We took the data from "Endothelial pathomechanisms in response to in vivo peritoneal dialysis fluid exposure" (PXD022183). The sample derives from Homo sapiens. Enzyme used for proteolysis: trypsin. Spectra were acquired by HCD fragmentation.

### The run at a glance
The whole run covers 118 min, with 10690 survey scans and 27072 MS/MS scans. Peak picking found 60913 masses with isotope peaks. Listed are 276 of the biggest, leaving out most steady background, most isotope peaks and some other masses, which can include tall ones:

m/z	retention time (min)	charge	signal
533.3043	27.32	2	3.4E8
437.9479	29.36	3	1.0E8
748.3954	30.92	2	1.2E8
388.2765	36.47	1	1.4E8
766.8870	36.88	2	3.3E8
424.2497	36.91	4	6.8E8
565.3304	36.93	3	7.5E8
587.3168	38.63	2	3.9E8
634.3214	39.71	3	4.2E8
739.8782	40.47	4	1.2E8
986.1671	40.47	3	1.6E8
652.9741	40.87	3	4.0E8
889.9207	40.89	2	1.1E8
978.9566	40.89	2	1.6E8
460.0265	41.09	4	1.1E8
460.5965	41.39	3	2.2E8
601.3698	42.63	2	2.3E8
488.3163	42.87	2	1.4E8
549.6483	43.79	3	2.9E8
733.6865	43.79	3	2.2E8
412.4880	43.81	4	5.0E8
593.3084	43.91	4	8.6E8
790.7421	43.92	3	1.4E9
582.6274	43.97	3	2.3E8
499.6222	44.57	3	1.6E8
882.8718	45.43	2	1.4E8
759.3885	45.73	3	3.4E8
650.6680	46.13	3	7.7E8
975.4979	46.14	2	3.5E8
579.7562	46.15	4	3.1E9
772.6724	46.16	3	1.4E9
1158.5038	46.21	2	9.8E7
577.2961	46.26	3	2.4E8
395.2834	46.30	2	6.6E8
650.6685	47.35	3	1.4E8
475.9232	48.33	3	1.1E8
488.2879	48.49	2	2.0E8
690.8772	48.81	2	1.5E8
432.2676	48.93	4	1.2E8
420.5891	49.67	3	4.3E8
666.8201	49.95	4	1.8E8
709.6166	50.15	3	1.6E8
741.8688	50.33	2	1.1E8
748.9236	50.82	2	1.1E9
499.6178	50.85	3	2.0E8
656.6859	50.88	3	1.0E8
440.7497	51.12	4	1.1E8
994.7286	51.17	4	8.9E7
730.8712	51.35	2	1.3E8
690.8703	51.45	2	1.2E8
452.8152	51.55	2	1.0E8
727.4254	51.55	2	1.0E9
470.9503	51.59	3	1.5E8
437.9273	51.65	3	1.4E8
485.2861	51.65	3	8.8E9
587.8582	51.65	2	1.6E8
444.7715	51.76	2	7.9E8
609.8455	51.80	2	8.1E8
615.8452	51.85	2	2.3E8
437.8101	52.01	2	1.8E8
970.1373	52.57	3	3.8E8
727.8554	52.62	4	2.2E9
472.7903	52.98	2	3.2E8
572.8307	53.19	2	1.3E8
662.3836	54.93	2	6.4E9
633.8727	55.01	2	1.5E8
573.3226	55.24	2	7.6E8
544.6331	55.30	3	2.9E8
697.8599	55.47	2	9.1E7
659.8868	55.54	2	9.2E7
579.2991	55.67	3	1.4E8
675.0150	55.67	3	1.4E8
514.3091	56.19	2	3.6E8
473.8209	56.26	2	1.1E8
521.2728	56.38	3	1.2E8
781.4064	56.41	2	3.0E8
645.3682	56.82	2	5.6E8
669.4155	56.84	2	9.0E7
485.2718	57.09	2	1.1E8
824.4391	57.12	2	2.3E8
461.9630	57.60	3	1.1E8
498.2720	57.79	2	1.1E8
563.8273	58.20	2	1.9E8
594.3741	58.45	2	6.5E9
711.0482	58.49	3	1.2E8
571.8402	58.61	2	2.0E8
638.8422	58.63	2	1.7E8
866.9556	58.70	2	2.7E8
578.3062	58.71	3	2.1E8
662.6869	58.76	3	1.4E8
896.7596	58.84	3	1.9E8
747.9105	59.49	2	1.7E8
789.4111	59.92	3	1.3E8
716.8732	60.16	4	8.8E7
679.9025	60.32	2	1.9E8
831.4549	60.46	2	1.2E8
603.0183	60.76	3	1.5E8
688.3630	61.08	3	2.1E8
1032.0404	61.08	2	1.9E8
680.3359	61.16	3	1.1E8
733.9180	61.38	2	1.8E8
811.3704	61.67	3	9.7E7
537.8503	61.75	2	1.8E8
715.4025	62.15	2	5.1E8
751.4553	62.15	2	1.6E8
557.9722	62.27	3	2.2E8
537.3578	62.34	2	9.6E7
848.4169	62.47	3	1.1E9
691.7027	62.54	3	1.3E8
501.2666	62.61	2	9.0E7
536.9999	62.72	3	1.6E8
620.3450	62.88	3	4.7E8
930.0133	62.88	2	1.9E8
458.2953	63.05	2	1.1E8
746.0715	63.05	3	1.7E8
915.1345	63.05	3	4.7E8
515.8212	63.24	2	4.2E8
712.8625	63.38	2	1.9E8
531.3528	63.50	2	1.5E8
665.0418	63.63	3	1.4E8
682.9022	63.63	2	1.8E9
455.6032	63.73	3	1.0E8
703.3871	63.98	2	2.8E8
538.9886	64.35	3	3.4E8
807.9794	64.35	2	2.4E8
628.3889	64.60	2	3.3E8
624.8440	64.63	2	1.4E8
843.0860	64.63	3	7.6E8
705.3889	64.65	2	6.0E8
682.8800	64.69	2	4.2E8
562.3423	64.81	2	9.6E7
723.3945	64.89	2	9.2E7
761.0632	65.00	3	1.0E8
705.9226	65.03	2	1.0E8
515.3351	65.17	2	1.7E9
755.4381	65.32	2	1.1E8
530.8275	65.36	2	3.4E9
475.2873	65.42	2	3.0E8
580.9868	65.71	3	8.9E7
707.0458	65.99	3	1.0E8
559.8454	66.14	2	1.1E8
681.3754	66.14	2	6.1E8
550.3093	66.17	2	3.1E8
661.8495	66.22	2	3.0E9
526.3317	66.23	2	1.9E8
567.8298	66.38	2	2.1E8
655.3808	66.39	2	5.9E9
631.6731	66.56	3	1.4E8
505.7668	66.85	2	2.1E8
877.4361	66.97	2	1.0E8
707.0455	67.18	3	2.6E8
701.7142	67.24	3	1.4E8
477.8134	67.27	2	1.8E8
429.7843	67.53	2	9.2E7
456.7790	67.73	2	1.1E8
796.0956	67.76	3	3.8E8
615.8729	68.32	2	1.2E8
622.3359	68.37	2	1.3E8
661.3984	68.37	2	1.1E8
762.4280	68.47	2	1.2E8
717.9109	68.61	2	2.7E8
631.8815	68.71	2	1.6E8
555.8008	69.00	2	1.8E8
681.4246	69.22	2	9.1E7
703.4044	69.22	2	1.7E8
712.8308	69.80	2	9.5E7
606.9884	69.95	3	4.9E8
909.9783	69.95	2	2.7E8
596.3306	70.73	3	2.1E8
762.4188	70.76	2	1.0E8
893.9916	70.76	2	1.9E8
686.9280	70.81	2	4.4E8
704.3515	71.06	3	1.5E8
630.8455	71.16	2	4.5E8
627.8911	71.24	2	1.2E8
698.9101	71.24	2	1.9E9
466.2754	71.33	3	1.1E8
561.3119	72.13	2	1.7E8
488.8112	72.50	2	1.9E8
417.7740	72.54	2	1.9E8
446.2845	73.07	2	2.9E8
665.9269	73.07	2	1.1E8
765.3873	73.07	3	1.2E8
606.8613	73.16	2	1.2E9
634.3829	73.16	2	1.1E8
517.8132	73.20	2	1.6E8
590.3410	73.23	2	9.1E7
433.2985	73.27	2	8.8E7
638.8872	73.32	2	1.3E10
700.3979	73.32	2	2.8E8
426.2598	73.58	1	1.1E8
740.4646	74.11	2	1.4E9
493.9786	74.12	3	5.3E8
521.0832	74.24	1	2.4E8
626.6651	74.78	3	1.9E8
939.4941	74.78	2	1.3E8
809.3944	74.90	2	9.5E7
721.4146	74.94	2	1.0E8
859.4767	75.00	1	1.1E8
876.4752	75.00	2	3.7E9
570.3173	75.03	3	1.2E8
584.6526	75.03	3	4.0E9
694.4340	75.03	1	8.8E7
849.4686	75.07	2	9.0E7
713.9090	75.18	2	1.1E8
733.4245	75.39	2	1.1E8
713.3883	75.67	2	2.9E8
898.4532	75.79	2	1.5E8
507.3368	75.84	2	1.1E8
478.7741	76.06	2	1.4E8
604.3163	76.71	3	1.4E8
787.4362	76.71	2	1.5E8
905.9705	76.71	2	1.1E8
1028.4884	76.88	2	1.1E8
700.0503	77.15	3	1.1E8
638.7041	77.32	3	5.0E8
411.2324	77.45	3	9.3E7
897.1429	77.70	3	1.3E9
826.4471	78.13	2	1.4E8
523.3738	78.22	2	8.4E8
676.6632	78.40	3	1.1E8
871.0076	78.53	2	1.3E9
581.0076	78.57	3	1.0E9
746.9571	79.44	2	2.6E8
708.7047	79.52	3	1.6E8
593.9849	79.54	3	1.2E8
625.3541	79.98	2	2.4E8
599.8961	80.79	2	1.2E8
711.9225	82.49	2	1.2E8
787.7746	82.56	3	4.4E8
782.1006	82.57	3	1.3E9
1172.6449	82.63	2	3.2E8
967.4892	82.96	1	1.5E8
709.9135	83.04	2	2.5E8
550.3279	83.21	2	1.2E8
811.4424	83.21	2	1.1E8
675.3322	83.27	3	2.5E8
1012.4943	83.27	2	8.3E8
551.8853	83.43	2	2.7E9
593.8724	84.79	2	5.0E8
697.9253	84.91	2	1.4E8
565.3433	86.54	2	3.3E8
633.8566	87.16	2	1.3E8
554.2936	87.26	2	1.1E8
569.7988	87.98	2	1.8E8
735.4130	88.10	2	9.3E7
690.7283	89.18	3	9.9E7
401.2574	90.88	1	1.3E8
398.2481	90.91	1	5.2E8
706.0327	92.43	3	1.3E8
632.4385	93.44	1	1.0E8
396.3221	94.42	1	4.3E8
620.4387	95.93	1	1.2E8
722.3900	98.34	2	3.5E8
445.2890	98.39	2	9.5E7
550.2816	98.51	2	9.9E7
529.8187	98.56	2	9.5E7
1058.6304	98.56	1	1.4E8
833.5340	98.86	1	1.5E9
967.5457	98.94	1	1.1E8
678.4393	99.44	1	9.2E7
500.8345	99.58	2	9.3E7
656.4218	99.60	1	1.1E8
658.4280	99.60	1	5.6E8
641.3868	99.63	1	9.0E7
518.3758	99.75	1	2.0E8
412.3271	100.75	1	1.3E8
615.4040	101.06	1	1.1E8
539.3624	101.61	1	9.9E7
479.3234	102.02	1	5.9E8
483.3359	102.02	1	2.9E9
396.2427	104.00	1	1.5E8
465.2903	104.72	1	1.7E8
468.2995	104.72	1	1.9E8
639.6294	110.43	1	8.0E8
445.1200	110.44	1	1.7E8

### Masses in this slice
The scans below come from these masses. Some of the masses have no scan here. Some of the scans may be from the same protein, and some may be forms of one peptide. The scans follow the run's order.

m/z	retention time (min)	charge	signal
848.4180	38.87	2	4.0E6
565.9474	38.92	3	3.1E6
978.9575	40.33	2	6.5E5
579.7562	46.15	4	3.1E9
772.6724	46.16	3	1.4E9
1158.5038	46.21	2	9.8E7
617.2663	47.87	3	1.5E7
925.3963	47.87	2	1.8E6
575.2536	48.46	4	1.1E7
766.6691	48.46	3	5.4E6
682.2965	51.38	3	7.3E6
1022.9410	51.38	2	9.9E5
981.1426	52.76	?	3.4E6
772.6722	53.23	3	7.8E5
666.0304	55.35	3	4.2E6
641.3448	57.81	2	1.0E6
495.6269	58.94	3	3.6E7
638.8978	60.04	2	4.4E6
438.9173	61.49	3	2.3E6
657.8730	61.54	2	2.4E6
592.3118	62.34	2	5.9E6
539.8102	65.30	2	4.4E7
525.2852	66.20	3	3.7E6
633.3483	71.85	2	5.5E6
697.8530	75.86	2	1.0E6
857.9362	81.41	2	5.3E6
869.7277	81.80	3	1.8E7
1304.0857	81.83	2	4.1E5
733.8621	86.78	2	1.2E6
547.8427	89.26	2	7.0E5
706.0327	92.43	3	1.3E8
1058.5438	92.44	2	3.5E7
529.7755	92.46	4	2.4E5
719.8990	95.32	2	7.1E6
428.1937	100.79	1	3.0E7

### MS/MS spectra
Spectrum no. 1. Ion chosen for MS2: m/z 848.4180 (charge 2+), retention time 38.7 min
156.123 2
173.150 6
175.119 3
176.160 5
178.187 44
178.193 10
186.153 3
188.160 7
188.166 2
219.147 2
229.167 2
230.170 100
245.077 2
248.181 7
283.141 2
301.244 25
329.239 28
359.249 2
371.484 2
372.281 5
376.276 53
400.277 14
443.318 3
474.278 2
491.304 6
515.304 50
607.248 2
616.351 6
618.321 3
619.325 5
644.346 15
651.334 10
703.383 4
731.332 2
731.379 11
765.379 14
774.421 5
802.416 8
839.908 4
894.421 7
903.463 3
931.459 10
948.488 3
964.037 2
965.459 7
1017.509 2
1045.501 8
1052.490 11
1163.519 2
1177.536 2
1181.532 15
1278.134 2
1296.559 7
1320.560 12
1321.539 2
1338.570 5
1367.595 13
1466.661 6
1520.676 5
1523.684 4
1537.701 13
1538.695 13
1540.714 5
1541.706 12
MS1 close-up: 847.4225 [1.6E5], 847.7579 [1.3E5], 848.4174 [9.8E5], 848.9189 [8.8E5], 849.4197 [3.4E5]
Peptide: (+229.16)-VADESAENC(+57.02)DK(+229.16)
Posterior probability: 0.99
Source protein: Albumin (ALB, P02768)
Labelled peaks: intact tag 230.17; y1 376.28; b3 515.30; b1 329.24; a1 301.24; b4 644.35; y8 1181.53; y4 765.38; b2 400.28; y10 1367.60; b10 1320.56; b5 731.38; y7 1052.49; y3 651.33; b7 931.46; b6 802.42; b8 1045.50; y9 1296.56; y6 965.46; y5 894.42; y2 491.30; a4 616.35; a2 372.28; a6 774.42; a5 703.38; prec-NH3++ 839.91; a7 903.46; y8-H2O 1163.52; a8 1017.51; y1-NH3 359.25; y2-NH3 474.28; int DE 245.08

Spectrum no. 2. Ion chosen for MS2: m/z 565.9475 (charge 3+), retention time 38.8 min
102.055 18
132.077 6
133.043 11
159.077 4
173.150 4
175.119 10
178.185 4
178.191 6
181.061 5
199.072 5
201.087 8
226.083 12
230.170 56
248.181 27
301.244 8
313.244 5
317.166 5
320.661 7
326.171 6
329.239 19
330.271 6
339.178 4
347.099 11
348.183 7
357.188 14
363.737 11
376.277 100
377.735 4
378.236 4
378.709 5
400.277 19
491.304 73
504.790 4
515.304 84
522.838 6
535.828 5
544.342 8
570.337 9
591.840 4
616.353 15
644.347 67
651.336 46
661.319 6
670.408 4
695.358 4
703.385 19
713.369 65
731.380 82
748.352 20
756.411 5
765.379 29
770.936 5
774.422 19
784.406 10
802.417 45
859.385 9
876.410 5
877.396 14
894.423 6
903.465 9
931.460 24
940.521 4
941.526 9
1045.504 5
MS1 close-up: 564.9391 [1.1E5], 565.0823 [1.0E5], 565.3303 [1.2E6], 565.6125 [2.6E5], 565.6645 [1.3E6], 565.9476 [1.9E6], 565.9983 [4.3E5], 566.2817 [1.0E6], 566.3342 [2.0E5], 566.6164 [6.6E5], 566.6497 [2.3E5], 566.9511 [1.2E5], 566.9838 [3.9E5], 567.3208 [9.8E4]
Same neutral mass as scan 1, in a different charge state and at about the same time. The peaks in common include that scan's b6, b7, b8, y1, y2, y3, y4 and y5.
Peptide: (+229.16)-VADESAENC(+57.02)DK(+229.16)
Posterior probability: 0.99
Source protein: Albumin (ALB, P02768)
Labelled peaks: y1 376.28; b3 515.30; b5 731.38; y2 491.30; b4 644.35; b5-H2O 713.37; intact tag 230.17; y3 651.34; b6 802.42; y4 765.38; b7 931.46; y4-NH3 748.35; a6 774.42; a5 703.39; b1 329.24; b2 400.28; imm. E 102.06; a4 616.35; y5-NH3 877.40; imm. C(cam) 133.04; b6-H2O 784.41; a7 903.47; int AE 201.09; a1 301.24; y3++ 326.17; y5 894.42; b8 1045.50; y5-H2O 876.41; y3-H2O++ 317.17; int SA 159.08

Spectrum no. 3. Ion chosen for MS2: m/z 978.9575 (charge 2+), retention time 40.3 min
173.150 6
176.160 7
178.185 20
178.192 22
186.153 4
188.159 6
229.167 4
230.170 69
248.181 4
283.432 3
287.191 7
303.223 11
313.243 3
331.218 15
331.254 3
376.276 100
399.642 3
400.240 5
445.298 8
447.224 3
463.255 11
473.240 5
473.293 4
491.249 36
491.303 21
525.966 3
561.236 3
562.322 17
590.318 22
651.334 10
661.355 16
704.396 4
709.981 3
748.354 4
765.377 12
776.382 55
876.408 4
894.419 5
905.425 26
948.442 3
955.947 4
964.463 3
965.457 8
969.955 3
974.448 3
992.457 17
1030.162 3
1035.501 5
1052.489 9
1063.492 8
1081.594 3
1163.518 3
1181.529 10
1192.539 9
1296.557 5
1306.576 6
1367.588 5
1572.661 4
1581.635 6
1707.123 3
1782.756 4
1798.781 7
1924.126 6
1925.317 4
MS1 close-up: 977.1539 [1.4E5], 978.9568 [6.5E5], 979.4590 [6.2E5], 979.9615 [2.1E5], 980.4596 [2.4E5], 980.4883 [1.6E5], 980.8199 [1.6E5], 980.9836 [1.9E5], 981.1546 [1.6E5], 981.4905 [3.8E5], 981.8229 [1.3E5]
Compared with scan 1, the neutral mass is about 261.08 Da heavier. Recurring here: that scan's y3, y4, y5, y6, y7, y8, y9 and y10. Moved by the same mass: scan 1's b1 to 590.32 (b3 here), b2 to 661.36 (b4 here), b3 to 776.38 (b5 here), b4 to 905.43 (b6 here), b5 to 992.46 (b7 here).
Peptide: (+229.16)-TC(+57.02)VADESAENC(+57.02)DK(+229.16)
Posterior probability: 0.99
Source protein: Albumin (ALB, P02768)
Labelled peaks: y1 376.28; intact tag 230.17; b5 776.38; b2 491.25; b6 905.43; b3 590.32; y2 491.30; b7 992.46; a3 562.32; b4 661.36; b1 331.22; y4 765.38; a1 303.22; a2 463.26; y3 651.33; y8 1181.53; b9 1192.54; y7 1052.49; y6 965.46; b8 1063.49; b12 1581.64; b10 1306.58; y5 894.42; a8 1035.50; y10 1367.59; y9 1296.56; b2-H2O 473.24; y2-H2O 473.29; y5-H2O 876.41; y4-NH3 748.35; prec-H2O++ 969.96; a7 964.46; y8-H2O 1163.52; b7-H2O 974.45

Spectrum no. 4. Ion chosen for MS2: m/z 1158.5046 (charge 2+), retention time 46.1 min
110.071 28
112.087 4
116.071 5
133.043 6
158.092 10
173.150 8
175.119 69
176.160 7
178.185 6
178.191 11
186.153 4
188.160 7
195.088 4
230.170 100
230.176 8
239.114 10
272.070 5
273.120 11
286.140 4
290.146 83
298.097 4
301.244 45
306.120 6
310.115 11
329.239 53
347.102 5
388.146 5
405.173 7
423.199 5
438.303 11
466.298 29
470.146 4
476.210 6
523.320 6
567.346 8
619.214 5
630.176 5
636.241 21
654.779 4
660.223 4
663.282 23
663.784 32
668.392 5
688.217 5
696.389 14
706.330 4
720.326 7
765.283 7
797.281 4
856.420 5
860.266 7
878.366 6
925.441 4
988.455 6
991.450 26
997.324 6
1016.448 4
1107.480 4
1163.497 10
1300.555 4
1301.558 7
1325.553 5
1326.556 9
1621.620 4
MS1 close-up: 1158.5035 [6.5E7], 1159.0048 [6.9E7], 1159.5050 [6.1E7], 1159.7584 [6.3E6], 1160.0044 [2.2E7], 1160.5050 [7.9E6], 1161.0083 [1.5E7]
Peptide: (+229.16)-VHTEC(+57.02)C(+57.02)HGDLLEC(+57.02)ADDR
Posterior probability: 0.99
Source protein: Albumin (ALB, P02768)
Labelled peaks: intact tag 230.17; y2 290.15; y1 175.12; b1 329.24; a1 301.24; b9++ 13C 663.78; b2 466.30; imm. H 110.07; y8 991.45; b9++ 663.28; y5 636.24; b4 696.39; y2-NH3 273.12; a2 438.30; int HGD 310.12; int HT 239.11; y10 1163.50; y1-NH3 158.09; b3 567.35; y6 765.28; y3 405.17; y7 878.37; y4 476.21; imm. C(cam) 133.04; a6 988.46; int HGDL 423.20; b9 1325.55; y3-NH3 388.15; y5-NH3 619.21; int C(+57.02)AD 347.10; a4 668.39; b5 856.42; int C(+57.02)H 298.10; y11 1300.56; b6 1016.45; int C(+57.02)HGD 470.15; int HG 195.09; int GDL 286.14; imm. R-NH3 112.09

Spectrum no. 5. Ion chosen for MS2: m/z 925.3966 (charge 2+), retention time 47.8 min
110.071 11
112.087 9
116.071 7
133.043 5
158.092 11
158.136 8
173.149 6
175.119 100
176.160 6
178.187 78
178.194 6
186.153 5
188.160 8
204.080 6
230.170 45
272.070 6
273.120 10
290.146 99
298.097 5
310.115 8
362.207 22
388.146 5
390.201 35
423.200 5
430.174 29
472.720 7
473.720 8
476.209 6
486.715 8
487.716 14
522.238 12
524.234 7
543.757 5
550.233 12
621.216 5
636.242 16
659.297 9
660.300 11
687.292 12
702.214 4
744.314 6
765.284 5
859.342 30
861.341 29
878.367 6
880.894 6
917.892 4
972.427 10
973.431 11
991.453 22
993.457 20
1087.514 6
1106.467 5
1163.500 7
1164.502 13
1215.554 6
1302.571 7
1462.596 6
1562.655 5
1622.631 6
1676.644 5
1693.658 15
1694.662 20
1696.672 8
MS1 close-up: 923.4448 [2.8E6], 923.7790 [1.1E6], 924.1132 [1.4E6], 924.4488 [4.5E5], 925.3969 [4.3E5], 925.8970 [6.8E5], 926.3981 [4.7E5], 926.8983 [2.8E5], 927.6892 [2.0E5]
Against scan 4, the neutral mass is about 466.22 Da lighter. Shared peaks include that scan's y1, y2, y4, y5, y6, y7, y8 and y10. Moved by the same mass: scan 4's b5 to 390.20 (b1 here), b6 to 550.23 (b2 here), b9 to 859.34 (b5 here).
Peptide: (+229.16)-C(+57.02)C(+57.02)HGDLLEC(+57.02)ADDR
Posterior probability: 0.99
Source protein: Albumin (ALB, P02768)
Labelled peaks: y1 175.12; y2 290.15; intact tag 230.17; b1 390.20; b5 859.34; y7-NH3 861.34; a1 362.21; y8 991.45; y5 636.24; y8-NH3++ 487.72; b2 550.23; b3 687.29; a2 522.24; imm. H 110.07; y1-NH3 158.09; b6 13C 973.43; y2-NH3 273.12; b6 972.43; a3 659.30; imm. R-NH3 112.09; b6++ 486.72; int HGD 310.12; y10 1163.50; b4 744.31; y4 476.21; y7 878.37; y6 765.28; int C(+57.02)H 298.10; y3-NH3 388.15; int HGDL 423.20; imm. C(cam) 133.04

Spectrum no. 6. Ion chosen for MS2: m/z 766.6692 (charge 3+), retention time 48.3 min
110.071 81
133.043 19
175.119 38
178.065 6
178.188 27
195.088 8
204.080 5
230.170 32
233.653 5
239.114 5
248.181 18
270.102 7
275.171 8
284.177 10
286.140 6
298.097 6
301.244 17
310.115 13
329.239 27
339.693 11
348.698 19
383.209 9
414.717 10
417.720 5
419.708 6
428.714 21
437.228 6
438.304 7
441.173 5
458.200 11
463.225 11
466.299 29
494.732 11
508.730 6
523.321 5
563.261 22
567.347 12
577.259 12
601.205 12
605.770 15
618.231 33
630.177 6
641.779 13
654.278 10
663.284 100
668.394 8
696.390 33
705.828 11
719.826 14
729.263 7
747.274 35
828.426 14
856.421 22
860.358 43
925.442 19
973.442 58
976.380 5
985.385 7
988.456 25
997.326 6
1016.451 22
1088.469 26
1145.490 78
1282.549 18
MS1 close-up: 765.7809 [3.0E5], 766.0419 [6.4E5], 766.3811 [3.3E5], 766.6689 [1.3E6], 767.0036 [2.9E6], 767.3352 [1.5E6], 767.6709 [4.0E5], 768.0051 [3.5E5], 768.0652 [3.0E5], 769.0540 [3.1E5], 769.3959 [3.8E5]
Peptide: (+229.16)-VHTEC(+57.02)C(+57.02)HGDLLEC(+57.02)AD(-18.01)DR
Posterior probability: 0.45
Also possible: (+229.16)-VHTEC(+57.02)C(+57.02)HGDLLEC(+57.02)ADD(-18.01)R 0.45
Source protein: Albumin (ALB, P02768)
Labelled peaks, assuming the first: b9++ 663.28; imm. H 110.07; y10 1145.49; y8 973.44; y7 860.36; y1 175.12; y6 747.27; y5 618.23; b4 696.39; intact tag 230.17; b2 466.30; b1 329.24; y9 1088.47; a6 988.46; b6 1016.45; b5 856.42; b5++ 428.71; imm. C(cam) 133.04; b4++ 348.70; y11 1282.55; a1 301.24; b8++ 605.77; a5 828.43; b10++ 719.83; int HGD 310.12; y11++ 641.78; b7++ 577.26; y5-NH3 601.21; b3 567.35; b4-H2O++ 339.69; y4 458.20; b9-H2O++ 654.28; b3++ 284.18; b3-H2O++ 275.17; a4 668.39; int HG 195.09; int C(+57.02)H-CO 270.10; y16++ 985.39; a2 438.30; y6-H2O 729.26; int GDL 286.14; b6++ 508.73; int C(+57.02)H 298.10; b5-H2O++ 419.71; y4-NH3 441.17; int HT 239.11; b2++ 233.65; y16-H2O++ 976.38

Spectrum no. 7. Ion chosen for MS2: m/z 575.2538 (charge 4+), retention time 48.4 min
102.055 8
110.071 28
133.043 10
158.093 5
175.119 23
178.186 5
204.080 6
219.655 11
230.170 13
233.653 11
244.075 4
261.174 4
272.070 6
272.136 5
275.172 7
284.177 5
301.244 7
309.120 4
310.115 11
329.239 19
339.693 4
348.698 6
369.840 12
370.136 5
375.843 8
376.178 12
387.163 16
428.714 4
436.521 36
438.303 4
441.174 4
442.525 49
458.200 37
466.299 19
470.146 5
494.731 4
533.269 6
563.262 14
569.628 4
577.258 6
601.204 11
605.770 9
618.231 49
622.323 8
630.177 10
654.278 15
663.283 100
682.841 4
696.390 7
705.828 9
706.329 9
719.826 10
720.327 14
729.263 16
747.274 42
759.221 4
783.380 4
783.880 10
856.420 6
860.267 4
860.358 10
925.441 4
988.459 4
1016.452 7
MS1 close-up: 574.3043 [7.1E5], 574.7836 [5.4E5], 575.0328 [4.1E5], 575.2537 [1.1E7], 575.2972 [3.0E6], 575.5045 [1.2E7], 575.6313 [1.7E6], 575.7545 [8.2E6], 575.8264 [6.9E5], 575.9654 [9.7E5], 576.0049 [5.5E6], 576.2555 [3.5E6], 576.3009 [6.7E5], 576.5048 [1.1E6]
Against scan 4, this peptide measures about 18.01 Da lighter. Recurring here: that scan's b1, b2, b4, b5, b6, b9++ and y1. Moved by the same mass: scan 4's y2 to 272.14, y3 to 387.16, y4 to 458.20, y5 to 618.23, y6 to 747.27.
Peptide: (+229.16)-VHTEC(+57.02)C(+57.02)HGDLLEC(+57.02)ADD(-18.01)R
Posterior probability: 0.75
Also possible: (+229.16)-VHTEC(+57.02)C(+57.02)HGDLLEC(+57.02)AD(-18.01)DR 0.15
Source protein: Albumin (ALB, P02768)
Labelled peaks, assuming the first: b9++ 663.28; y5 618.23; b9+++ 442.53; y6 747.27; y4 458.20; imm. H 110.07; y1 175.12; b1 329.24; b2 466.30; y3 387.16; y6-H2O 729.26; b9-H2O++ 654.28; b10++ 13C 720.33; intact tag 230.17; b2++ 233.65; int HGD 310.12; y5-NH3 601.20; b10++ 719.83; imm. C(cam) 133.04; y7 860.36; b8++ 605.77; imm. E 102.06; b3-H2O++ 275.17; a1 301.24; b4 696.39; b6 1016.45; b7++ 577.26; b4++ 348.70; b5 856.42; int C(+57.02)HGD 470.15; y3-NH3 370.14; y2 272.14; y1-NH3 158.09; b3++ 284.18; b4-H2O++ 339.69; y4-NH3 441.17; b5++ 428.71; a2 438.30; a6 988.46

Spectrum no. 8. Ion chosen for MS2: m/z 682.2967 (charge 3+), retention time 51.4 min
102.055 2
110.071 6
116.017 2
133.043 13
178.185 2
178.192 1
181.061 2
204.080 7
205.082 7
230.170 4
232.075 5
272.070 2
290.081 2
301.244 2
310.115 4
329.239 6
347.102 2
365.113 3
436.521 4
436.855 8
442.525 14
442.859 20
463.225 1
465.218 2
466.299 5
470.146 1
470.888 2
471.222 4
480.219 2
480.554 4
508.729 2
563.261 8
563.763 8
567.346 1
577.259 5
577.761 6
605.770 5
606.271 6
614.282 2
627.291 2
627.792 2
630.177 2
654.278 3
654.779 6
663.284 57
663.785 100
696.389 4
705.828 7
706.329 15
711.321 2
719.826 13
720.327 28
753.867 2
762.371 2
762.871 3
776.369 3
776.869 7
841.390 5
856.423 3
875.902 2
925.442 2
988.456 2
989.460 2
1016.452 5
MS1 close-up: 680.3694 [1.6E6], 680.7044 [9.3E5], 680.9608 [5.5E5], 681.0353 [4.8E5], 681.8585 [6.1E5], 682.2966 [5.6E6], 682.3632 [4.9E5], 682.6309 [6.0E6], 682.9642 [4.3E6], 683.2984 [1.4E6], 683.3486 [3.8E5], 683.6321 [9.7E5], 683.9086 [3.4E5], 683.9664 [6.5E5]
Against scan 4, this peptide measures about 271.13 Da lighter. Recurring here: that scan's b1, b2, b3, b4, b5, b6 and b9++. Moved by the same mass: scan 4's y4 to 205.08 (y2 here), y5 to 365.11 (y3 here), y8 to 720.33 (y6 here).
Peptide: (+229.16)-VHTEC(+57.02)C(+57.02)HGDLLEC(+57.02)AD
Posterior probability: 0.99
Source protein: Albumin (ALB, P02768)
Labelled peaks: b9++ 663.28; y6 720.33; b10++ 719.83; imm. C(cam) 133.04; y2 205.08; imm. H 110.07; b8++ 13C 606.27; b1 329.24; b7++ 13C 577.76; b7++ 577.26; b6 1016.45; b2 466.30; b8++ 605.77; intact tag 230.17; int HGD 310.12; b4 696.39; y3 365.11; b9-H2O++ 654.28; b11++ 776.37; b5 856.42; a1 301.24; a6 13C 989.46; a6 988.46; imm. E 102.06; b6++ 508.73; y3-H2O 347.10; int C(+57.02)HGD 470.15; b3 567.35

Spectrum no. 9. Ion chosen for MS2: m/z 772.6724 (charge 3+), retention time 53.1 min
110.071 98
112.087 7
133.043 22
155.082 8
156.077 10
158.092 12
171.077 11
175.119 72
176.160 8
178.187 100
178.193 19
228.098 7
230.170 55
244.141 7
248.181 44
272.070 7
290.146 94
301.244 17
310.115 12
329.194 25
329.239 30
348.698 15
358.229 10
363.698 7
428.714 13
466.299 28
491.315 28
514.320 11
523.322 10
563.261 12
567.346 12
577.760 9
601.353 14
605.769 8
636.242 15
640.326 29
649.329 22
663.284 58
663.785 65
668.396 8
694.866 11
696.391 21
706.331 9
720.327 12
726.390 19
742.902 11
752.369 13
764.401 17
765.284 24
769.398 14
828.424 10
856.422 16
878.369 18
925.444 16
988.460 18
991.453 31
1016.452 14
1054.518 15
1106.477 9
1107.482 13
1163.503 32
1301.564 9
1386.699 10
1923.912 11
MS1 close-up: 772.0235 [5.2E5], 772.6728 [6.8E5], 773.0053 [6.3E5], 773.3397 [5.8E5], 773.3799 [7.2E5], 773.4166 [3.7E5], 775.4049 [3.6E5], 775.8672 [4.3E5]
The same neutral mass as scan 4, at another charge, but 7 min later. Shared peaks include that scan's b9++, y1, y2, y5, y6, y7, y8 and y10.
Peptide: (+229.16)-VHTEC(+57.02)C(+57.02)HGDLLEC(+57.02)ADDR
Posterior probability: 0.99
Source protein: Albumin (ALB, P02768)
Labelled peaks: imm. H 110.07; y2 290.15; y1 175.12; b9++ 13C 663.79; b9++ 663.28; intact tag 230.17; y10 1163.50; y8 991.45; b1 329.24; b2 466.30; y6 765.28; imm. C(cam) 133.04; b4 696.39; y7 878.37; a6 988.46; a1 301.24; b5 856.42; b4++ 348.70; y5 636.24; b6 1016.45; b5++ 428.71; y5-NH3++ 310.12; y1-NH3 158.09; b3 567.35; a5 828.42; y9 1106.48; a4 668.40; b8++ 605.77; imm. R-NH3 112.09

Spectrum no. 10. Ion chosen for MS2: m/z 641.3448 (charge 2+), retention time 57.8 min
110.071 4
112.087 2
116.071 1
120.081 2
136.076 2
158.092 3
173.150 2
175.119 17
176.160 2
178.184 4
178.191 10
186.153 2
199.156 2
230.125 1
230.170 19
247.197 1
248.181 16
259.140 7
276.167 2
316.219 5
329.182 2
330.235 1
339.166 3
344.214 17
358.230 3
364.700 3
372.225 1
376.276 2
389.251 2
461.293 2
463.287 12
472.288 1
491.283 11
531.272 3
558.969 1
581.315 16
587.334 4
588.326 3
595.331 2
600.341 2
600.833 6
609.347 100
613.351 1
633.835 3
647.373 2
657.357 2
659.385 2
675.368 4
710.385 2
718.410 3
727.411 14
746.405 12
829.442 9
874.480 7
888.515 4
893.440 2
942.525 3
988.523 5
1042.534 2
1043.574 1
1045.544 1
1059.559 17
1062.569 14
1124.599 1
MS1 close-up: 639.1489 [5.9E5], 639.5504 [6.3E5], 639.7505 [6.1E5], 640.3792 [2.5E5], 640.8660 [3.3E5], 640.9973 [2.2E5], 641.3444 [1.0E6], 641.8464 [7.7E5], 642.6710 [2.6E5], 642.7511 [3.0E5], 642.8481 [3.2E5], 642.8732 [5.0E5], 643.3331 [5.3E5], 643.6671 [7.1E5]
Peptide: (+229.16)-NFPSAM(+15.99)ITR
Posterior probability: 0.99
Source protein: Succinate-semialdehyde dehydrogenase, mitochondrial (ALDH5A1, P51649)
Labelled peaks: prec-CH4SO++ 609.35; intact tag 230.17; y1 175.12; b1 344.21; y7-CH4SO 727.41; a2 463.29; b5 746.41; b2 491.28; b6-CH4SO 829.44; y2-NH3 259.14; y8-CH4SO 874.48; b7-H2O 988.52; a1 316.22; b4 675.37; b7-CH4SO 942.53; a5 718.41; y1-NH3 158.09; y6-NH3++ 339.17; y3 389.25; b4-H2O 657.36; a4 647.37; imm. F 120.08; b6 893.44; y2 276.17; imm. R-NH3 112.09; b8-CH4SO 1043.57; y4-CH4SO 472.29; y3-NH3 372.23

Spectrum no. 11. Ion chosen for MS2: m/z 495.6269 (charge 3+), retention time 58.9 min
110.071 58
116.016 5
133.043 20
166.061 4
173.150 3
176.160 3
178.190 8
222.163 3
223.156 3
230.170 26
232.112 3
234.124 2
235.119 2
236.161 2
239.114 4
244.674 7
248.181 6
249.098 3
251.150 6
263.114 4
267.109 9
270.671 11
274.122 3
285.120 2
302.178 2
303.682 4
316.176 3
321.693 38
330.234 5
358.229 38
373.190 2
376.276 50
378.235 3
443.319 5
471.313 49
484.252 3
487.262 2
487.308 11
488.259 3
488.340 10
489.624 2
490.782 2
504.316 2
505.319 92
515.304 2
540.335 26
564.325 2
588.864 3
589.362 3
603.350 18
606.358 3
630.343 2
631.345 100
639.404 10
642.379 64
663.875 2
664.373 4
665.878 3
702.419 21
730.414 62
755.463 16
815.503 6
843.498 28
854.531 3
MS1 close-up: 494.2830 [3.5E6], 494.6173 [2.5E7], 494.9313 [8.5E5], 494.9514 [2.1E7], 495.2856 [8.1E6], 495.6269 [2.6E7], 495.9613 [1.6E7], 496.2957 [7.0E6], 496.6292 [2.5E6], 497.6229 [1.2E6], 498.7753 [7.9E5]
Peptide: (+229.16)-QLC(+57.02)VLHEK(+229.16)
Posterior probability: 0.99
Source protein: Albumin (ALB, P02768)
Labelled peaks: b3 631.35; y2 505.32; y3 642.38; b4 730.41; imm. H 110.07; y1 376.28; b2 471.31; y3++ 321.69; b1 358.23; b5 843.50; intact tag 230.17; a4 702.42; imm. C(cam) 133.04; a3 603.35; y4 755.46; y2-H2O 487.31; int HE 267.11; int LH 251.15; a5 815.50; a2 443.32; a1 330.23; int HE-CO 239.11; y5 854.53; int LH-CO 223.16; int HE-H2O 249.10; int LC(+57.02) 274.12; y4++ 378.24; prec-H2O+++ 489.62; b6++ 490.78; y7++ 564.33; int LC(+57.02)V 373.19

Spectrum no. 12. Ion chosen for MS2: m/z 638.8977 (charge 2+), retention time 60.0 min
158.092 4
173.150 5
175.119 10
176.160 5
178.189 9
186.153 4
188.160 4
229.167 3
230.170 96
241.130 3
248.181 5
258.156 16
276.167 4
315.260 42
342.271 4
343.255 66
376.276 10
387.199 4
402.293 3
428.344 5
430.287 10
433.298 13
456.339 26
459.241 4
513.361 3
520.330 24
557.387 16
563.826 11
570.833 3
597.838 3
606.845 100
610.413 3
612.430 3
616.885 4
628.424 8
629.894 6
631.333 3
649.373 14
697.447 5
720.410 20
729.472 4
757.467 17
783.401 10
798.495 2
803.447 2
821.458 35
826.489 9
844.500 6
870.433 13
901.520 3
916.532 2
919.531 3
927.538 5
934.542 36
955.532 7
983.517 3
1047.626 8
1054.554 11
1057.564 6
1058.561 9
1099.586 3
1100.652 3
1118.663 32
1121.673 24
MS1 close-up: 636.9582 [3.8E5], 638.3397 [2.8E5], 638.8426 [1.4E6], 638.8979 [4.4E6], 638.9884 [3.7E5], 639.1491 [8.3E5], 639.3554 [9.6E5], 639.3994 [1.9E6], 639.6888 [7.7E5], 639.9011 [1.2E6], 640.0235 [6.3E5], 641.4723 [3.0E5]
Peptide: (+229.16)-IITAESGK(+229.16)
Posterior probability: 0.99
Source protein: Succinate-semialdehyde dehydrogenase, mitochondrial (ALDH5A1, P51649)
Labelled peaks: intact tag 230.17; b1 343.26; a1 315.26; y7 934.54; y6 821.46; b2 456.34; y3 520.33; y5 720.41; b5 757.47; b3 557.39; y4 649.37; y2 433.30; y1 376.28; b6-H2O 826.49; b4 628.42; b6 844.50; prec-H2O++ 629.89; a2 428.34; a5 729.47; b4-H2O 610.41; b7 901.52; y7-H2O 916.53; y6-H2O 803.45

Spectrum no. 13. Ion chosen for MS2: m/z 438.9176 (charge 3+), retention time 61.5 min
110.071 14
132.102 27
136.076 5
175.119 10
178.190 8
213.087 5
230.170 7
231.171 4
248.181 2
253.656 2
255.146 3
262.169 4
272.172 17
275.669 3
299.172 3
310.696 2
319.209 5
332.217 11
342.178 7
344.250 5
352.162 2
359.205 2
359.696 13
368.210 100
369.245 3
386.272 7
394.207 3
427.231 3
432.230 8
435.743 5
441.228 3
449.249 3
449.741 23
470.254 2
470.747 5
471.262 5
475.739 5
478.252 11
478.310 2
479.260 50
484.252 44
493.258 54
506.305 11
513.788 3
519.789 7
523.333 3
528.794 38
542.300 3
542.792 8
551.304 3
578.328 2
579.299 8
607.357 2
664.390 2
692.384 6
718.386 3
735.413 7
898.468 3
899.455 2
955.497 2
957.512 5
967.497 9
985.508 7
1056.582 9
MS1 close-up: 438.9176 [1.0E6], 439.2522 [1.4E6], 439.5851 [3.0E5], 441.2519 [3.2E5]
Peptide: (+229.16)-RHPDYSVVL
Posterior probability: 0.99
Source protein: Albumin (ALB, P02768)
Labelled peaks: b4++ 368.21; b6++ 493.26; b6-H2O++ 484.25; y1 132.10; b5++ 449.74; imm. H 110.07; b4-NH3++ 359.70; b2-NH3 506.31; b6-H2O 967.50; b7++ 542.79; b4 735.41; b1 386.27; intact tag 230.17; b6 985.51; a6 957.51; int PD 213.09; imm. Y 136.08; y2 231.17; b2++ 262.17; b4-NH3 718.39; b5 898.47; b5-NH3++ 441.23; b2 523.33; b3++ 310.70; b4-H2O++ 359.21; b2-NH3++ 253.66

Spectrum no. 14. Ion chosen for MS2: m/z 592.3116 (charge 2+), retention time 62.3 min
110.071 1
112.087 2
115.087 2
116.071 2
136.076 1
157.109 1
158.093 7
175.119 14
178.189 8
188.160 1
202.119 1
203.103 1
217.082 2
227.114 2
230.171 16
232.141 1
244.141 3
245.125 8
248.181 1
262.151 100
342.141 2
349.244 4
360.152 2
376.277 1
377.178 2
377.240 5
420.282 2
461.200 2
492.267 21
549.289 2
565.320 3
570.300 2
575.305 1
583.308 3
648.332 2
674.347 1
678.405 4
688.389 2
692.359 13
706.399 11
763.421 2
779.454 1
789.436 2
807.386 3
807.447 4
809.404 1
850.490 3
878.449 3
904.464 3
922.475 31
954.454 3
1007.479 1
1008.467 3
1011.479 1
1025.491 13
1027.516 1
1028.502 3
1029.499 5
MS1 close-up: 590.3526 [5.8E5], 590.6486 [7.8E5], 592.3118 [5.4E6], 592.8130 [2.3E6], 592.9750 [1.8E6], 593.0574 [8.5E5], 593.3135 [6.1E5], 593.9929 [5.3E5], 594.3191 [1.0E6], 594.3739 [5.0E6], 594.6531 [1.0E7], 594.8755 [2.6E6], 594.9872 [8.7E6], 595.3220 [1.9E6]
Peptide: (+229.16)-FDTLTDSR
Posterior probability: 0.99
Source protein: Guanylate cyclase soluble subunit beta-1 (GUCY1B1, Q02153)
Labelled peaks: y2 262.15; b6 922.48; b2 492.27; intact tag 230.17; y1 175.12; y6 692.36; b4 706.40; y2-NH3 245.13; y1-NH3 158.09; b1 377.24; a1 349.24; a4 678.41; b5 807.45; y7 807.39; b6-H2O 904.46; prec-H2O++ 583.31; y2-H2O 244.14; a3 565.32; b5-H2O 789.44; imm. R-NH3 112.09; y3 377.18; y3-NH3 360.15; int DT 217.08; b4-H2O 688.39; y4-NH3 461.20; b3-H2O 575.31; a5 779.45; y6-H2O 674.35; y1-H2O 157.11

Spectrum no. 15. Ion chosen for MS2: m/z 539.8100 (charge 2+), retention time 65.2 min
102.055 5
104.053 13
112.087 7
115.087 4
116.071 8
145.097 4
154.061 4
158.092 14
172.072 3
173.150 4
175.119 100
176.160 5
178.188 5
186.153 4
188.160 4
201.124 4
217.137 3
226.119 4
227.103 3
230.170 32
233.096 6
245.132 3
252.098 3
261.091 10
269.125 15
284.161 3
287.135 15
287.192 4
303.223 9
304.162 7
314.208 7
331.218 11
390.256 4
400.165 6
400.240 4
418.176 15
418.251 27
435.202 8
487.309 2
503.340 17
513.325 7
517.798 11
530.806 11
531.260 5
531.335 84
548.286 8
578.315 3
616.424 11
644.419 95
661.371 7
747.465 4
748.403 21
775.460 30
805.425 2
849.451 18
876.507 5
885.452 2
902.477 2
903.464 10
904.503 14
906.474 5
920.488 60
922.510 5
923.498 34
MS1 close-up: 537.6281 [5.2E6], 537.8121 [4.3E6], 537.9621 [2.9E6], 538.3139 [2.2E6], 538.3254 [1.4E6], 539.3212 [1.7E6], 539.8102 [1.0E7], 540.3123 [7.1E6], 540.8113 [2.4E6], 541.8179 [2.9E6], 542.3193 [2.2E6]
Peptide: (+229.16)-TSLLMER
Posterior probability: 0.99
Source protein: Tubulin alpha-1A chain (TUBA1A, Q71U36) (or a close relative)
Labelled peaks: y1 175.12; b4 644.42; b3 531.34; intact tag 230.17; b5 775.46; b2 418.25; y6 748.40; a3 503.34; y3-NH3 418.18; y2-NH3 287.14; y1-NH3 158.09; b6 904.50; imm. M 104.05; b1 331.22; a4 616.42; prec-H2O++ 530.81; int ME 261.09; a1 303.22; y4 548.29; y3 435.20; b3-H2O 513.33; y5 661.37; imm. R-NH3 112.09; y2 304.16; int SLL 314.21; int ME-CO 233.10; imm. E 102.06; y4-NH3 531.26; a6 876.51; a5 747.47; a2 390.26; b2-H2O 400.24; int SL 201.12; int LM-CO 217.14; int LM 245.13

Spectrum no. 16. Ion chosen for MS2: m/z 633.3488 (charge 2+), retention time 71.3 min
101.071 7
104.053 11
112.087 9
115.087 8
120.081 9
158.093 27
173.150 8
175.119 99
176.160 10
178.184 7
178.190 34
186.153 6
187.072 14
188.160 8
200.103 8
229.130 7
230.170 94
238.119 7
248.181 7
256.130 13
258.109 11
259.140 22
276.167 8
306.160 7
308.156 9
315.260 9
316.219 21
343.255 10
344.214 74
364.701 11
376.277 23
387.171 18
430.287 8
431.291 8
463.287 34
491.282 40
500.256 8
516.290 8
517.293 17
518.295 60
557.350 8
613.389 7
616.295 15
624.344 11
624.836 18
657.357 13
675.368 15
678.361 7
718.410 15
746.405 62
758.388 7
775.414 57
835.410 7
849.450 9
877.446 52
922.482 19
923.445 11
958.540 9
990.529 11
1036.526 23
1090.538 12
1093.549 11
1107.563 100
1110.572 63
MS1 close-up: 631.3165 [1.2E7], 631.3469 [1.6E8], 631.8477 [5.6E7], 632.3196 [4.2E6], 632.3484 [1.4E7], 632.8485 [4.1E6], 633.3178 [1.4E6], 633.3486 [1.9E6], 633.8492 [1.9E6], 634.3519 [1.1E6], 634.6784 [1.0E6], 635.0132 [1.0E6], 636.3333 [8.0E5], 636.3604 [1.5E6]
Compared with scan 10, this peptide measures about 15.99 Da lighter. Recurring here: that scan's b1, b2, b4, b5, y1 and y2. Shifted by that mass: scan 10's b6 to 877.45.
Peptide: (+229.16)-NFPSAMITR
Posterior probability: 0.99
Source protein: Succinate-semialdehyde dehydrogenase, mitochondrial (ALDH5A1, P51649)
Labelled peaks: y1 175.12; intact tag 230.17; b1 344.21; b5 746.41; y7 775.41; b6 877.45; b2 491.28; a2 463.29; y1-NH3 158.09; y2-NH3 259.14; a1 316.22; y8 922.48; prec-NH3++ 624.84; int PSAM 387.17; a5 718.41; b4 675.37; int PSA 256.13; b4-H2O 657.36; imm. M 104.05; prec-H2O++ 624.34; b7 990.53; a6 849.45; imm. F 120.08; imm. R-NH3 112.09; y2 276.17; int PSAMI 500.26; y7-NH3 758.39; int PSA-H2O 238.12; y6 678.36

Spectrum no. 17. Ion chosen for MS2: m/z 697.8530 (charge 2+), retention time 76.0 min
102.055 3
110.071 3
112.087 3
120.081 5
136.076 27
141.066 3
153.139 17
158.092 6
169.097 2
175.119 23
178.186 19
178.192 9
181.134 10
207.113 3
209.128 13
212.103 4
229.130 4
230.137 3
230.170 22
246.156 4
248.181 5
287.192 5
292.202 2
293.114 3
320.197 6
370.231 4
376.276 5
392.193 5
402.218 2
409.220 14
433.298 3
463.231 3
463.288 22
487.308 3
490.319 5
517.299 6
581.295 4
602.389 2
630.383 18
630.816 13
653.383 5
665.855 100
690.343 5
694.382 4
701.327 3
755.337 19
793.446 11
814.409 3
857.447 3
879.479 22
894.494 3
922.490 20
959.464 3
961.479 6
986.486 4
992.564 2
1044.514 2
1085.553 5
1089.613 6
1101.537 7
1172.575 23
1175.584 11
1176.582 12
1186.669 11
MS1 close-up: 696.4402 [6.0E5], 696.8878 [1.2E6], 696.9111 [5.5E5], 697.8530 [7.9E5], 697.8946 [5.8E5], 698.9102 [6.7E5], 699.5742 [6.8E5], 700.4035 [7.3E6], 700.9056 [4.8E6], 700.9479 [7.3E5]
Peptide: (+229.16)-GM(+15.99)FLYEYAR
Posterior probability: 0.99
Source protein: Albumin (ALB, P02768)
Labelled peaks: prec-CH4SO++ 665.86; imm. Y 136.08; y1 175.12; intact tag 230.17; b6-CH4SO 922.49; b4-CH4SO 630.38; y3 409.22; b5-CH4SO 793.45; y1-NH3 158.09; y7 961.48; b3-CH4SO 517.30; y3-NH3 392.19; b1 287.19; imm. F 120.08; b7-CH4SO 1085.55; y2-NH3 229.13; b2-CH4SO 370.23; y2 246.16; b4 694.38; b6 986.49; b3 581.30; y5 701.33; y6 814.41; imm. E 102.06; b5 857.45; imm. R-NH3 112.09; y8-CH4SO 1044.51

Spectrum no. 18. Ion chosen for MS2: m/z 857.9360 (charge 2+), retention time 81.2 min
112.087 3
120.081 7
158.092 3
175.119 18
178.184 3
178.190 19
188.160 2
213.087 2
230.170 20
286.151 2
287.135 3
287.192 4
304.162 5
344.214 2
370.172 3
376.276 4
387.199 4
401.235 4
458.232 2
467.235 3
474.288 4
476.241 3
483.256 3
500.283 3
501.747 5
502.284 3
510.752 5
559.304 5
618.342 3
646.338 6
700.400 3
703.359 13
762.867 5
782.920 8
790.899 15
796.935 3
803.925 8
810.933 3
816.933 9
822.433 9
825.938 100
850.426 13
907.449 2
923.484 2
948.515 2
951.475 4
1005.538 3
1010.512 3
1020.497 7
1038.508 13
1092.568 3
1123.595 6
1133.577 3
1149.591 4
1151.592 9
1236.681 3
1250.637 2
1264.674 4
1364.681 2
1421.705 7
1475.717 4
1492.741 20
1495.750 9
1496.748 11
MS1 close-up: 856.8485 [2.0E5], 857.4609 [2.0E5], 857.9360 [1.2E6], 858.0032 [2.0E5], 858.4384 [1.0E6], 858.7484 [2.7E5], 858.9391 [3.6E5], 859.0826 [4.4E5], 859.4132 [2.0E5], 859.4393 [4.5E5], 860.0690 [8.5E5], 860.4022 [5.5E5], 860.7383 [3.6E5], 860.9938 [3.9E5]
Peptide: (+229.16)-GGGTGSGFTSLLM(+15.99)ER
Posterior probability: 0.99
Source protein: Tubulin alpha-1A chain (TUBA1A, Q71U36) (or a close relative)
Labelled peaks: prec-CH4SO++ 825.94; intact tag 230.17; y1 175.12; b7 703.36; b8 850.43; b10 1038.51; b11 1151.59; a8 822.43; b10-H2O 1020.50; imm. F 120.08; a11 1123.60; b6 646.34; y2 304.16; b5 559.30; b9 951.48; b1 287.19; b12 1264.67; a4 474.29; y3-CH4SO 387.20; y11-CH4SO 1149.59; b3 401.24; a10 1010.51; b4 502.28; y9-CH4SO 1005.54; b11-H2O 1133.58; y4-CH4SO 500.28; y10-CH4SO 1092.57; y6-CH4SO 700.40; y2-NH3 287.14; a12 1236.68; y1-NH3 158.09; imm. R-NH3 112.09; a6 618.34; y14-CH4SO 1364.68; b2 344.21; a9 923.48; y12-CH4SO 1250.64; y8-CH4SO 948.52; y2-H2O 286.15

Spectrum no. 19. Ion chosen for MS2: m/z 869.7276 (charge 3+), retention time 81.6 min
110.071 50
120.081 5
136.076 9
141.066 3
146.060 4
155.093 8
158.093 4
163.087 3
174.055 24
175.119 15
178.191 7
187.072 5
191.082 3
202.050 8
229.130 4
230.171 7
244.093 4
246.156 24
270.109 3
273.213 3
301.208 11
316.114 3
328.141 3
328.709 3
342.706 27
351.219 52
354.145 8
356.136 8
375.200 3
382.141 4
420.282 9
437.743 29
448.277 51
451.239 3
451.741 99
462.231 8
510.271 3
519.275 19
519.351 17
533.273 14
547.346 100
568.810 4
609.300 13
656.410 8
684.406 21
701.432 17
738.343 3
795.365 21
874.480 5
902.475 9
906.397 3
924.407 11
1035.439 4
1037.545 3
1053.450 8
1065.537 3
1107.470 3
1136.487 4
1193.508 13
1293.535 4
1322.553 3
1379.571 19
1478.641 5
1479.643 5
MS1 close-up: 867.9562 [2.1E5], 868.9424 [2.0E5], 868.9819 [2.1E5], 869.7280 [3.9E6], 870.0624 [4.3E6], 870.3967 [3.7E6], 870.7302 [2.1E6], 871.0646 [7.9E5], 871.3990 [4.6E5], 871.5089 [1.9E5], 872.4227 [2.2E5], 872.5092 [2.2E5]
Peptide: (+229.16)-AFVHW(+31.99)YVGEGM(+15.99)EEGEFSEAR
Posterior probability: 0.90
Source protein: Tubulin alpha-1A chain (TUBA1A, Q71U36) (or a close relative)
Labelled peaks: b3 547.35; b5++ 451.74; b2 448.28; imm. H 110.07; b4++ 342.71; y2 246.16; y7 795.37; b4 684.41; y13-CH4SO 1379.57; a3 519.35; y1 175.12; b6++ 533.27; y11-CH4SO 1193.51; y5 609.30; b1 301.21; y8 924.41; imm. Y 136.08; b5 902.48; a2 420.28; y9 1053.45; a4 656.41; int HW(+31.99) 356.14; int W(+31.99)Y-CO 354.15; y4 462.23; intact tag 230.17; y14-CH4SO 13C 1479.64; y14-CH4SO 1478.64; a5 874.48; int GE 187.07; imm. F 120.08; y10-CH4SO 1136.49; int GEG 244.09; y1-NH3 158.09; y2-NH3 229.13; y9-H2O 1035.44; int W(+31.99)Y 382.14; a1 273.21; int EEG 316.11; y6 738.34; b6 1065.54; y3 375.20; int HW(+31.99)-CO 328.14; y12-CH4SO 1322.55; y8-H2O 906.40; a6 1037.55

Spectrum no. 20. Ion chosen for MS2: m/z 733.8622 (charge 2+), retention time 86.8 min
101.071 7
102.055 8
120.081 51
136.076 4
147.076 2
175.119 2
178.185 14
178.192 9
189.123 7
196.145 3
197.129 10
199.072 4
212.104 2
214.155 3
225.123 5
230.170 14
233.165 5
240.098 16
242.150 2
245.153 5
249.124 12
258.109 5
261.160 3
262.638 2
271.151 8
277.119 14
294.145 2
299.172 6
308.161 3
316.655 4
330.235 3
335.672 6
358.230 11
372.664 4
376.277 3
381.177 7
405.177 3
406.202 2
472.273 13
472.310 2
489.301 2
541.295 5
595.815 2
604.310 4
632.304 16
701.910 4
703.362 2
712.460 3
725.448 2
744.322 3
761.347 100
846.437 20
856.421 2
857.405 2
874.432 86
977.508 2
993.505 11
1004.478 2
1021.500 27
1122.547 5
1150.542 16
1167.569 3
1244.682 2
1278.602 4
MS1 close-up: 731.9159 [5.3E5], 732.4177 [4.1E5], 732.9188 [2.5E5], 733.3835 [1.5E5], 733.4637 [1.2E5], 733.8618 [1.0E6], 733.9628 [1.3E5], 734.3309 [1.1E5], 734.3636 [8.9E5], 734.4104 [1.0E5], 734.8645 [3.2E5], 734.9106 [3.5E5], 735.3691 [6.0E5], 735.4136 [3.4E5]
Peptide: (+229.16)-QNC(+57.02)ELFEQLG
Posterior probability: 0.99
Source protein: Albumin (ALB, P02768)
Labelled peaks: b4 761.35; b5 874.43; imm. F 120.08; b6 1021.50; a5 846.44; int EQ-H2O 240.10; b7 1150.54; b3 632.30; intact tag 230.17; int FE 277.12; b2 472.27; int FE-CO 249.12; b1 358.23; a6 993.51; imm. E 102.06; imm. Q 101.07; y2 189.12; y3-H2O 299.17; a7 1122.55; int EQ 258.11; int LF-CO 233.17; a3 604.31; b8 1278.60; int QL-CO 214.16; b4-NH3 744.32; a1 330.24; int FEQ 405.18; int LF 261.16; b5-NH3 857.41; b5-H2O 856.42; int QL 242.15; b6-NH3 1004.48

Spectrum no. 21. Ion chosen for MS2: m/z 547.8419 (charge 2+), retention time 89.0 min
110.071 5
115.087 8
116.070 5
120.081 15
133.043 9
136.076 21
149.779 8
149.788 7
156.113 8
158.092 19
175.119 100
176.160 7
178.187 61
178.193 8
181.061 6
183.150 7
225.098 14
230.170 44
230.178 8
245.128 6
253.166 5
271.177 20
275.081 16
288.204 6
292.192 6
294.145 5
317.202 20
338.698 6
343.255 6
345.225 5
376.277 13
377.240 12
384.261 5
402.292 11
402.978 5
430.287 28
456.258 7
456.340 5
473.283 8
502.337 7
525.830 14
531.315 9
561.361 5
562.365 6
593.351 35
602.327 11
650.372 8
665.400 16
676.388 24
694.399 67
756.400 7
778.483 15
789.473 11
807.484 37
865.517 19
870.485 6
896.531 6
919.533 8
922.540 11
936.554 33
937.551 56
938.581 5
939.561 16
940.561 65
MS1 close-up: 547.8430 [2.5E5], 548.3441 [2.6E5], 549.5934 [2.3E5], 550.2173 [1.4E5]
Peptide: (+229.16)-SIYTLLR
Posterior probability: 0.99
Source protein: Aldehyde oxidase (AOX1, Q06278)
Labelled peaks: y1 175.12; b4 694.40; intact tag 230.17; b5 807.48; b3 593.35; b2 430.29; b4-H2O 676.39; imm. Y 136.08; y2-NH3 271.18; b1 317.20; y1-NH3 158.09; y5 665.40; y6 778.48; a2 402.29; b5-H2O 789.47; y4 502.34; y2 288.20; y3-NH3 384.26

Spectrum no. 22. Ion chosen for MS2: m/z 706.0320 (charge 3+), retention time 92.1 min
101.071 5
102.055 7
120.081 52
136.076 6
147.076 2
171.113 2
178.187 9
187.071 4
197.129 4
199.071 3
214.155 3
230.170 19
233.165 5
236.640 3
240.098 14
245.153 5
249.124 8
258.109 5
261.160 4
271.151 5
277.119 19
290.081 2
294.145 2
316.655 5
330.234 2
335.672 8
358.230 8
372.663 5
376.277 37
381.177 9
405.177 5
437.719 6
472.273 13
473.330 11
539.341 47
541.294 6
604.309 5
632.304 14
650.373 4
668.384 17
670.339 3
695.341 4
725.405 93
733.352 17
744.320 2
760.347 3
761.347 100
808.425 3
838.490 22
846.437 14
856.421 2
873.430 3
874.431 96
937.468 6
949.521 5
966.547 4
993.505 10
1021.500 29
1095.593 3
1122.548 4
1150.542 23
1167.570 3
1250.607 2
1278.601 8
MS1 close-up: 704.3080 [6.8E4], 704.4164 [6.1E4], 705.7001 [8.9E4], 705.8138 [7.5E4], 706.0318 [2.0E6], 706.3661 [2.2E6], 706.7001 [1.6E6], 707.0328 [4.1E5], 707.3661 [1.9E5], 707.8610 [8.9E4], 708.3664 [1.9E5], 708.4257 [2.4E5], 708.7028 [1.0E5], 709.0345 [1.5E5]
Relative to scan 20, this peptide measures about 649.36 Da heavier. Recurring here: that scan's b1, b2, b3, b4, b5, b6, b7 and b8. Shifted by that mass: scan 20's y2 to 838.49 (y5 here).
Peptide: (+229.16)-QNC(+57.02)ELFEQLGEYK(+229.16)
Posterior probability: 0.99
Source protein: Albumin (ALB, P02768)
Labelled peaks: b4 761.35; b5 874.43; y4 725.41; imm. F 120.08; y2 539.34; y1 376.28; b6 1021.50; b7 1150.54; y5 838.49; int FE 277.12; intact tag 230.17; y3 668.38; a4 733.35; b3 632.30; a5 846.44; int EQ-H2O 240.10; b2 472.27; a6 993.51; int FE-CO 249.12; b8 1278.60; b1 358.23; imm. E 102.06; imm. Y 136.08; a3 604.31; int EQ 258.11; int FEQ 405.18; y6-NH3 949.52; int LF-CO 233.17; imm. Q 101.07; a7 1122.55; int GE 187.07; int LF 261.16; y3-H2O 650.37; y6 966.55; y7 1095.59; b5-H2O 856.42; int LG 171.11; int C(+57.02)E 290.08; a8 1250.61; b4-NH3 744.32; a1 330.23

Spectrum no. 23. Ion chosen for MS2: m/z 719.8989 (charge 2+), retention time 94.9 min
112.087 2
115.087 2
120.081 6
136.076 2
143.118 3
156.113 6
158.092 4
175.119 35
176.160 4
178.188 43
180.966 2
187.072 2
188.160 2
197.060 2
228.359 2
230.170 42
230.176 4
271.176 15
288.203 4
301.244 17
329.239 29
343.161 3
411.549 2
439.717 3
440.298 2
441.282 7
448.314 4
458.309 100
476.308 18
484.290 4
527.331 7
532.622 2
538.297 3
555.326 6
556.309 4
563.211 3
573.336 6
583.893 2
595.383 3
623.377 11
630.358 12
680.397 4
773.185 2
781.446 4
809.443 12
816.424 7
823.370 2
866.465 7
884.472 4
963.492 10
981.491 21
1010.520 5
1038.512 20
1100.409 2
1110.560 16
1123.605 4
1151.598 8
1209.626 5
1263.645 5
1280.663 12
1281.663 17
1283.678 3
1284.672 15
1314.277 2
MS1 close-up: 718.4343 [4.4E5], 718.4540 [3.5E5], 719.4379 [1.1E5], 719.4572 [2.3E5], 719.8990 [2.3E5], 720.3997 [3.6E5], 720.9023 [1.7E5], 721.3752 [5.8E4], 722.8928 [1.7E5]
Peptide: (+229.16)-VFFGEGDGIIR
Posterior probability: 0.99
Source protein: Aldehyde oxidase (AOX1, Q06278)
Labelled peaks: y4 458.31; intact tag 230.17; y1 175.12; b1 329.24; b7 981.49; b8 1038.51; b2 476.31; a1 301.24; y10 1110.56; y2-NH3 271.18; b5 809.44; y6 630.36; b3 623.38; y9 963.49; b9 1151.60; y8 816.42; b6 866.47; y4-NH3 441.28; y5-H2O 555.33; y5 573.34; imm. F 120.08; a8 1010.52; a9 1123.61; b4 680.40; a5 781.45; y5-NH3 556.31; a2 448.31; y2 288.20; y1-NH3 158.09; int GDGI 343.16; a3 595.38; y4-H2O 440.30; int GE 187.07; imm. R-NH3 112.09

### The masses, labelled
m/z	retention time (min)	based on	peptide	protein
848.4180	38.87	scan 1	(+229.16)-VADESAENC(+57.02)DK(+229.16)	ALB
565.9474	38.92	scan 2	(+229.16)-VADESAENC(+57.02)DK(+229.16)	ALB
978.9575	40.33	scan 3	(+229.16)-TC(+57.02)VADESAENC(+57.02)DK(+229.16)	ALB
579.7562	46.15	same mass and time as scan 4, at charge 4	(+229.16)-VHTEC(+57.02)C(+57.02)HGDLLEC(+57.02)ADDR	ALB
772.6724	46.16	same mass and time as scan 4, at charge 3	(+229.16)-VHTEC(+57.02)C(+57.02)HGDLLEC(+57.02)ADDR	ALB
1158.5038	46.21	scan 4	(+229.16)-VHTEC(+57.02)C(+57.02)HGDLLEC(+57.02)ADDR	ALB
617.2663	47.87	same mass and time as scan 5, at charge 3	(+229.16)-C(+57.02)C(+57.02)HGDLLEC(+57.02)ADDR	ALB
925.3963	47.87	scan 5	(+229.16)-C(+57.02)C(+57.02)HGDLLEC(+57.02)ADDR	ALB
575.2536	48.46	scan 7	(+229.16)-VHTEC(+57.02)C(+57.02)HGDLLEC(+57.02)ADD(-18.01)R (site uncertain)	ALB
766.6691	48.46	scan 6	(+229.16)-VHTEC(+57.02)C(+57.02)HGDLLEC(+57.02)AD(-18.01)DR (site uncertain)	ALB
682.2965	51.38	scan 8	(+229.16)-VHTEC(+57.02)C(+57.02)HGDLLEC(+57.02)AD	ALB
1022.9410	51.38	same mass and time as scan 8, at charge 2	(+229.16)-VHTEC(+57.02)C(+57.02)HGDLLEC(+57.02)AD	ALB
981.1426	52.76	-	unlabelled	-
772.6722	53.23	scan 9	(+229.16)-VHTEC(+57.02)C(+57.02)HGDLLEC(+57.02)ADDR	ALB
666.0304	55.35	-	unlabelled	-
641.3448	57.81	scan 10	(+229.16)-NFPSAM(+15.99)ITR	ALDH5A1
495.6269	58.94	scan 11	(+229.16)-QLC(+57.02)VLHEK(+229.16)	ALB
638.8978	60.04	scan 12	(+229.16)-IITAESGK(+229.16)	ALDH5A1
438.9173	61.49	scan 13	(+229.16)-RHPDYSVVL	ALB
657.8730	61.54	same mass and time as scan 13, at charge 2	(+229.16)-RHPDYSVVL	ALB
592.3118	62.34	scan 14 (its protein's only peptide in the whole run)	(+229.16)-FDTLTDSR	GUCY1B1 (rests on one peptide)
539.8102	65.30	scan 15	(+229.16)-TSLLMER	TUBA1A (or a close relative)
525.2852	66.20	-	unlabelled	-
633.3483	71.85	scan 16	(+229.16)-NFPSAMITR	ALDH5A1
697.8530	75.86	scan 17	(+229.16)-GM(+15.99)FLYEYAR	ALB
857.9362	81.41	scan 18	(+229.16)-GGGTGSGFTSLLM(+15.99)ER	TUBA1A (or a close relative)
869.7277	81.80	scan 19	(+229.16)-AFVHW(+31.99)YVGEGM(+15.99)EEGEFSEAR	TUBA1A (or a close relative)
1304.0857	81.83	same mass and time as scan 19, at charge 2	(+229.16)-AFVHW(+31.99)YVGEGM(+15.99)EEGEFSEAR	TUBA1A (or a close relative)
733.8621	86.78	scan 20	(+229.16)-QNC(+57.02)ELFEQLG	ALB
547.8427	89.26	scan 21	(+229.16)-SIYTLLR	AOX1
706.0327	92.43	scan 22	(+229.16)-QNC(+57.02)ELFEQLGEYK(+229.16)	ALB
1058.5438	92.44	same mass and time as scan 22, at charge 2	(+229.16)-QNC(+57.02)ELFEQLGEYK(+229.16)	ALB
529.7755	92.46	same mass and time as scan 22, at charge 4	(+229.16)-QNC(+57.02)ELFEQLGEYK(+229.16)	ALB
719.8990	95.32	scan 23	(+229.16)-VFFGEGDGIIR	AOX1
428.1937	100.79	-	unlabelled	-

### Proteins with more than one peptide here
- Scans 1, 2, 3, 4, 5, 6, 7, 8, 9, 11, 13, 17, 20 and 22: 10 peptides of Albumin (ALB, P02768). These scans cover residues 76-88, 265-281, 352-369, 414-426 and 483-490 of its 609 residues.
- Scans 10, 12 and 16: 2 peptides of Succinate-semialdehyde dehydrogenase, mitochondrial (ALDH5A1, P51649). These scans cover residues 141-148 and 205-213 of its 535 residues.
- Scans 15, 18 and 19: 3 peptides of Tubulin alpha-1A chain (TUBA1A, Q71U36). These scans cover residues 142-156 and 403-422 of its 451 residues. Each could also come from a close relative.
- Scans 21 and 23: 2 peptides of Aldehyde oxidase (AOX1, Q06278). These scans cover residues 124-130 and 447-457 of its 1338 residues.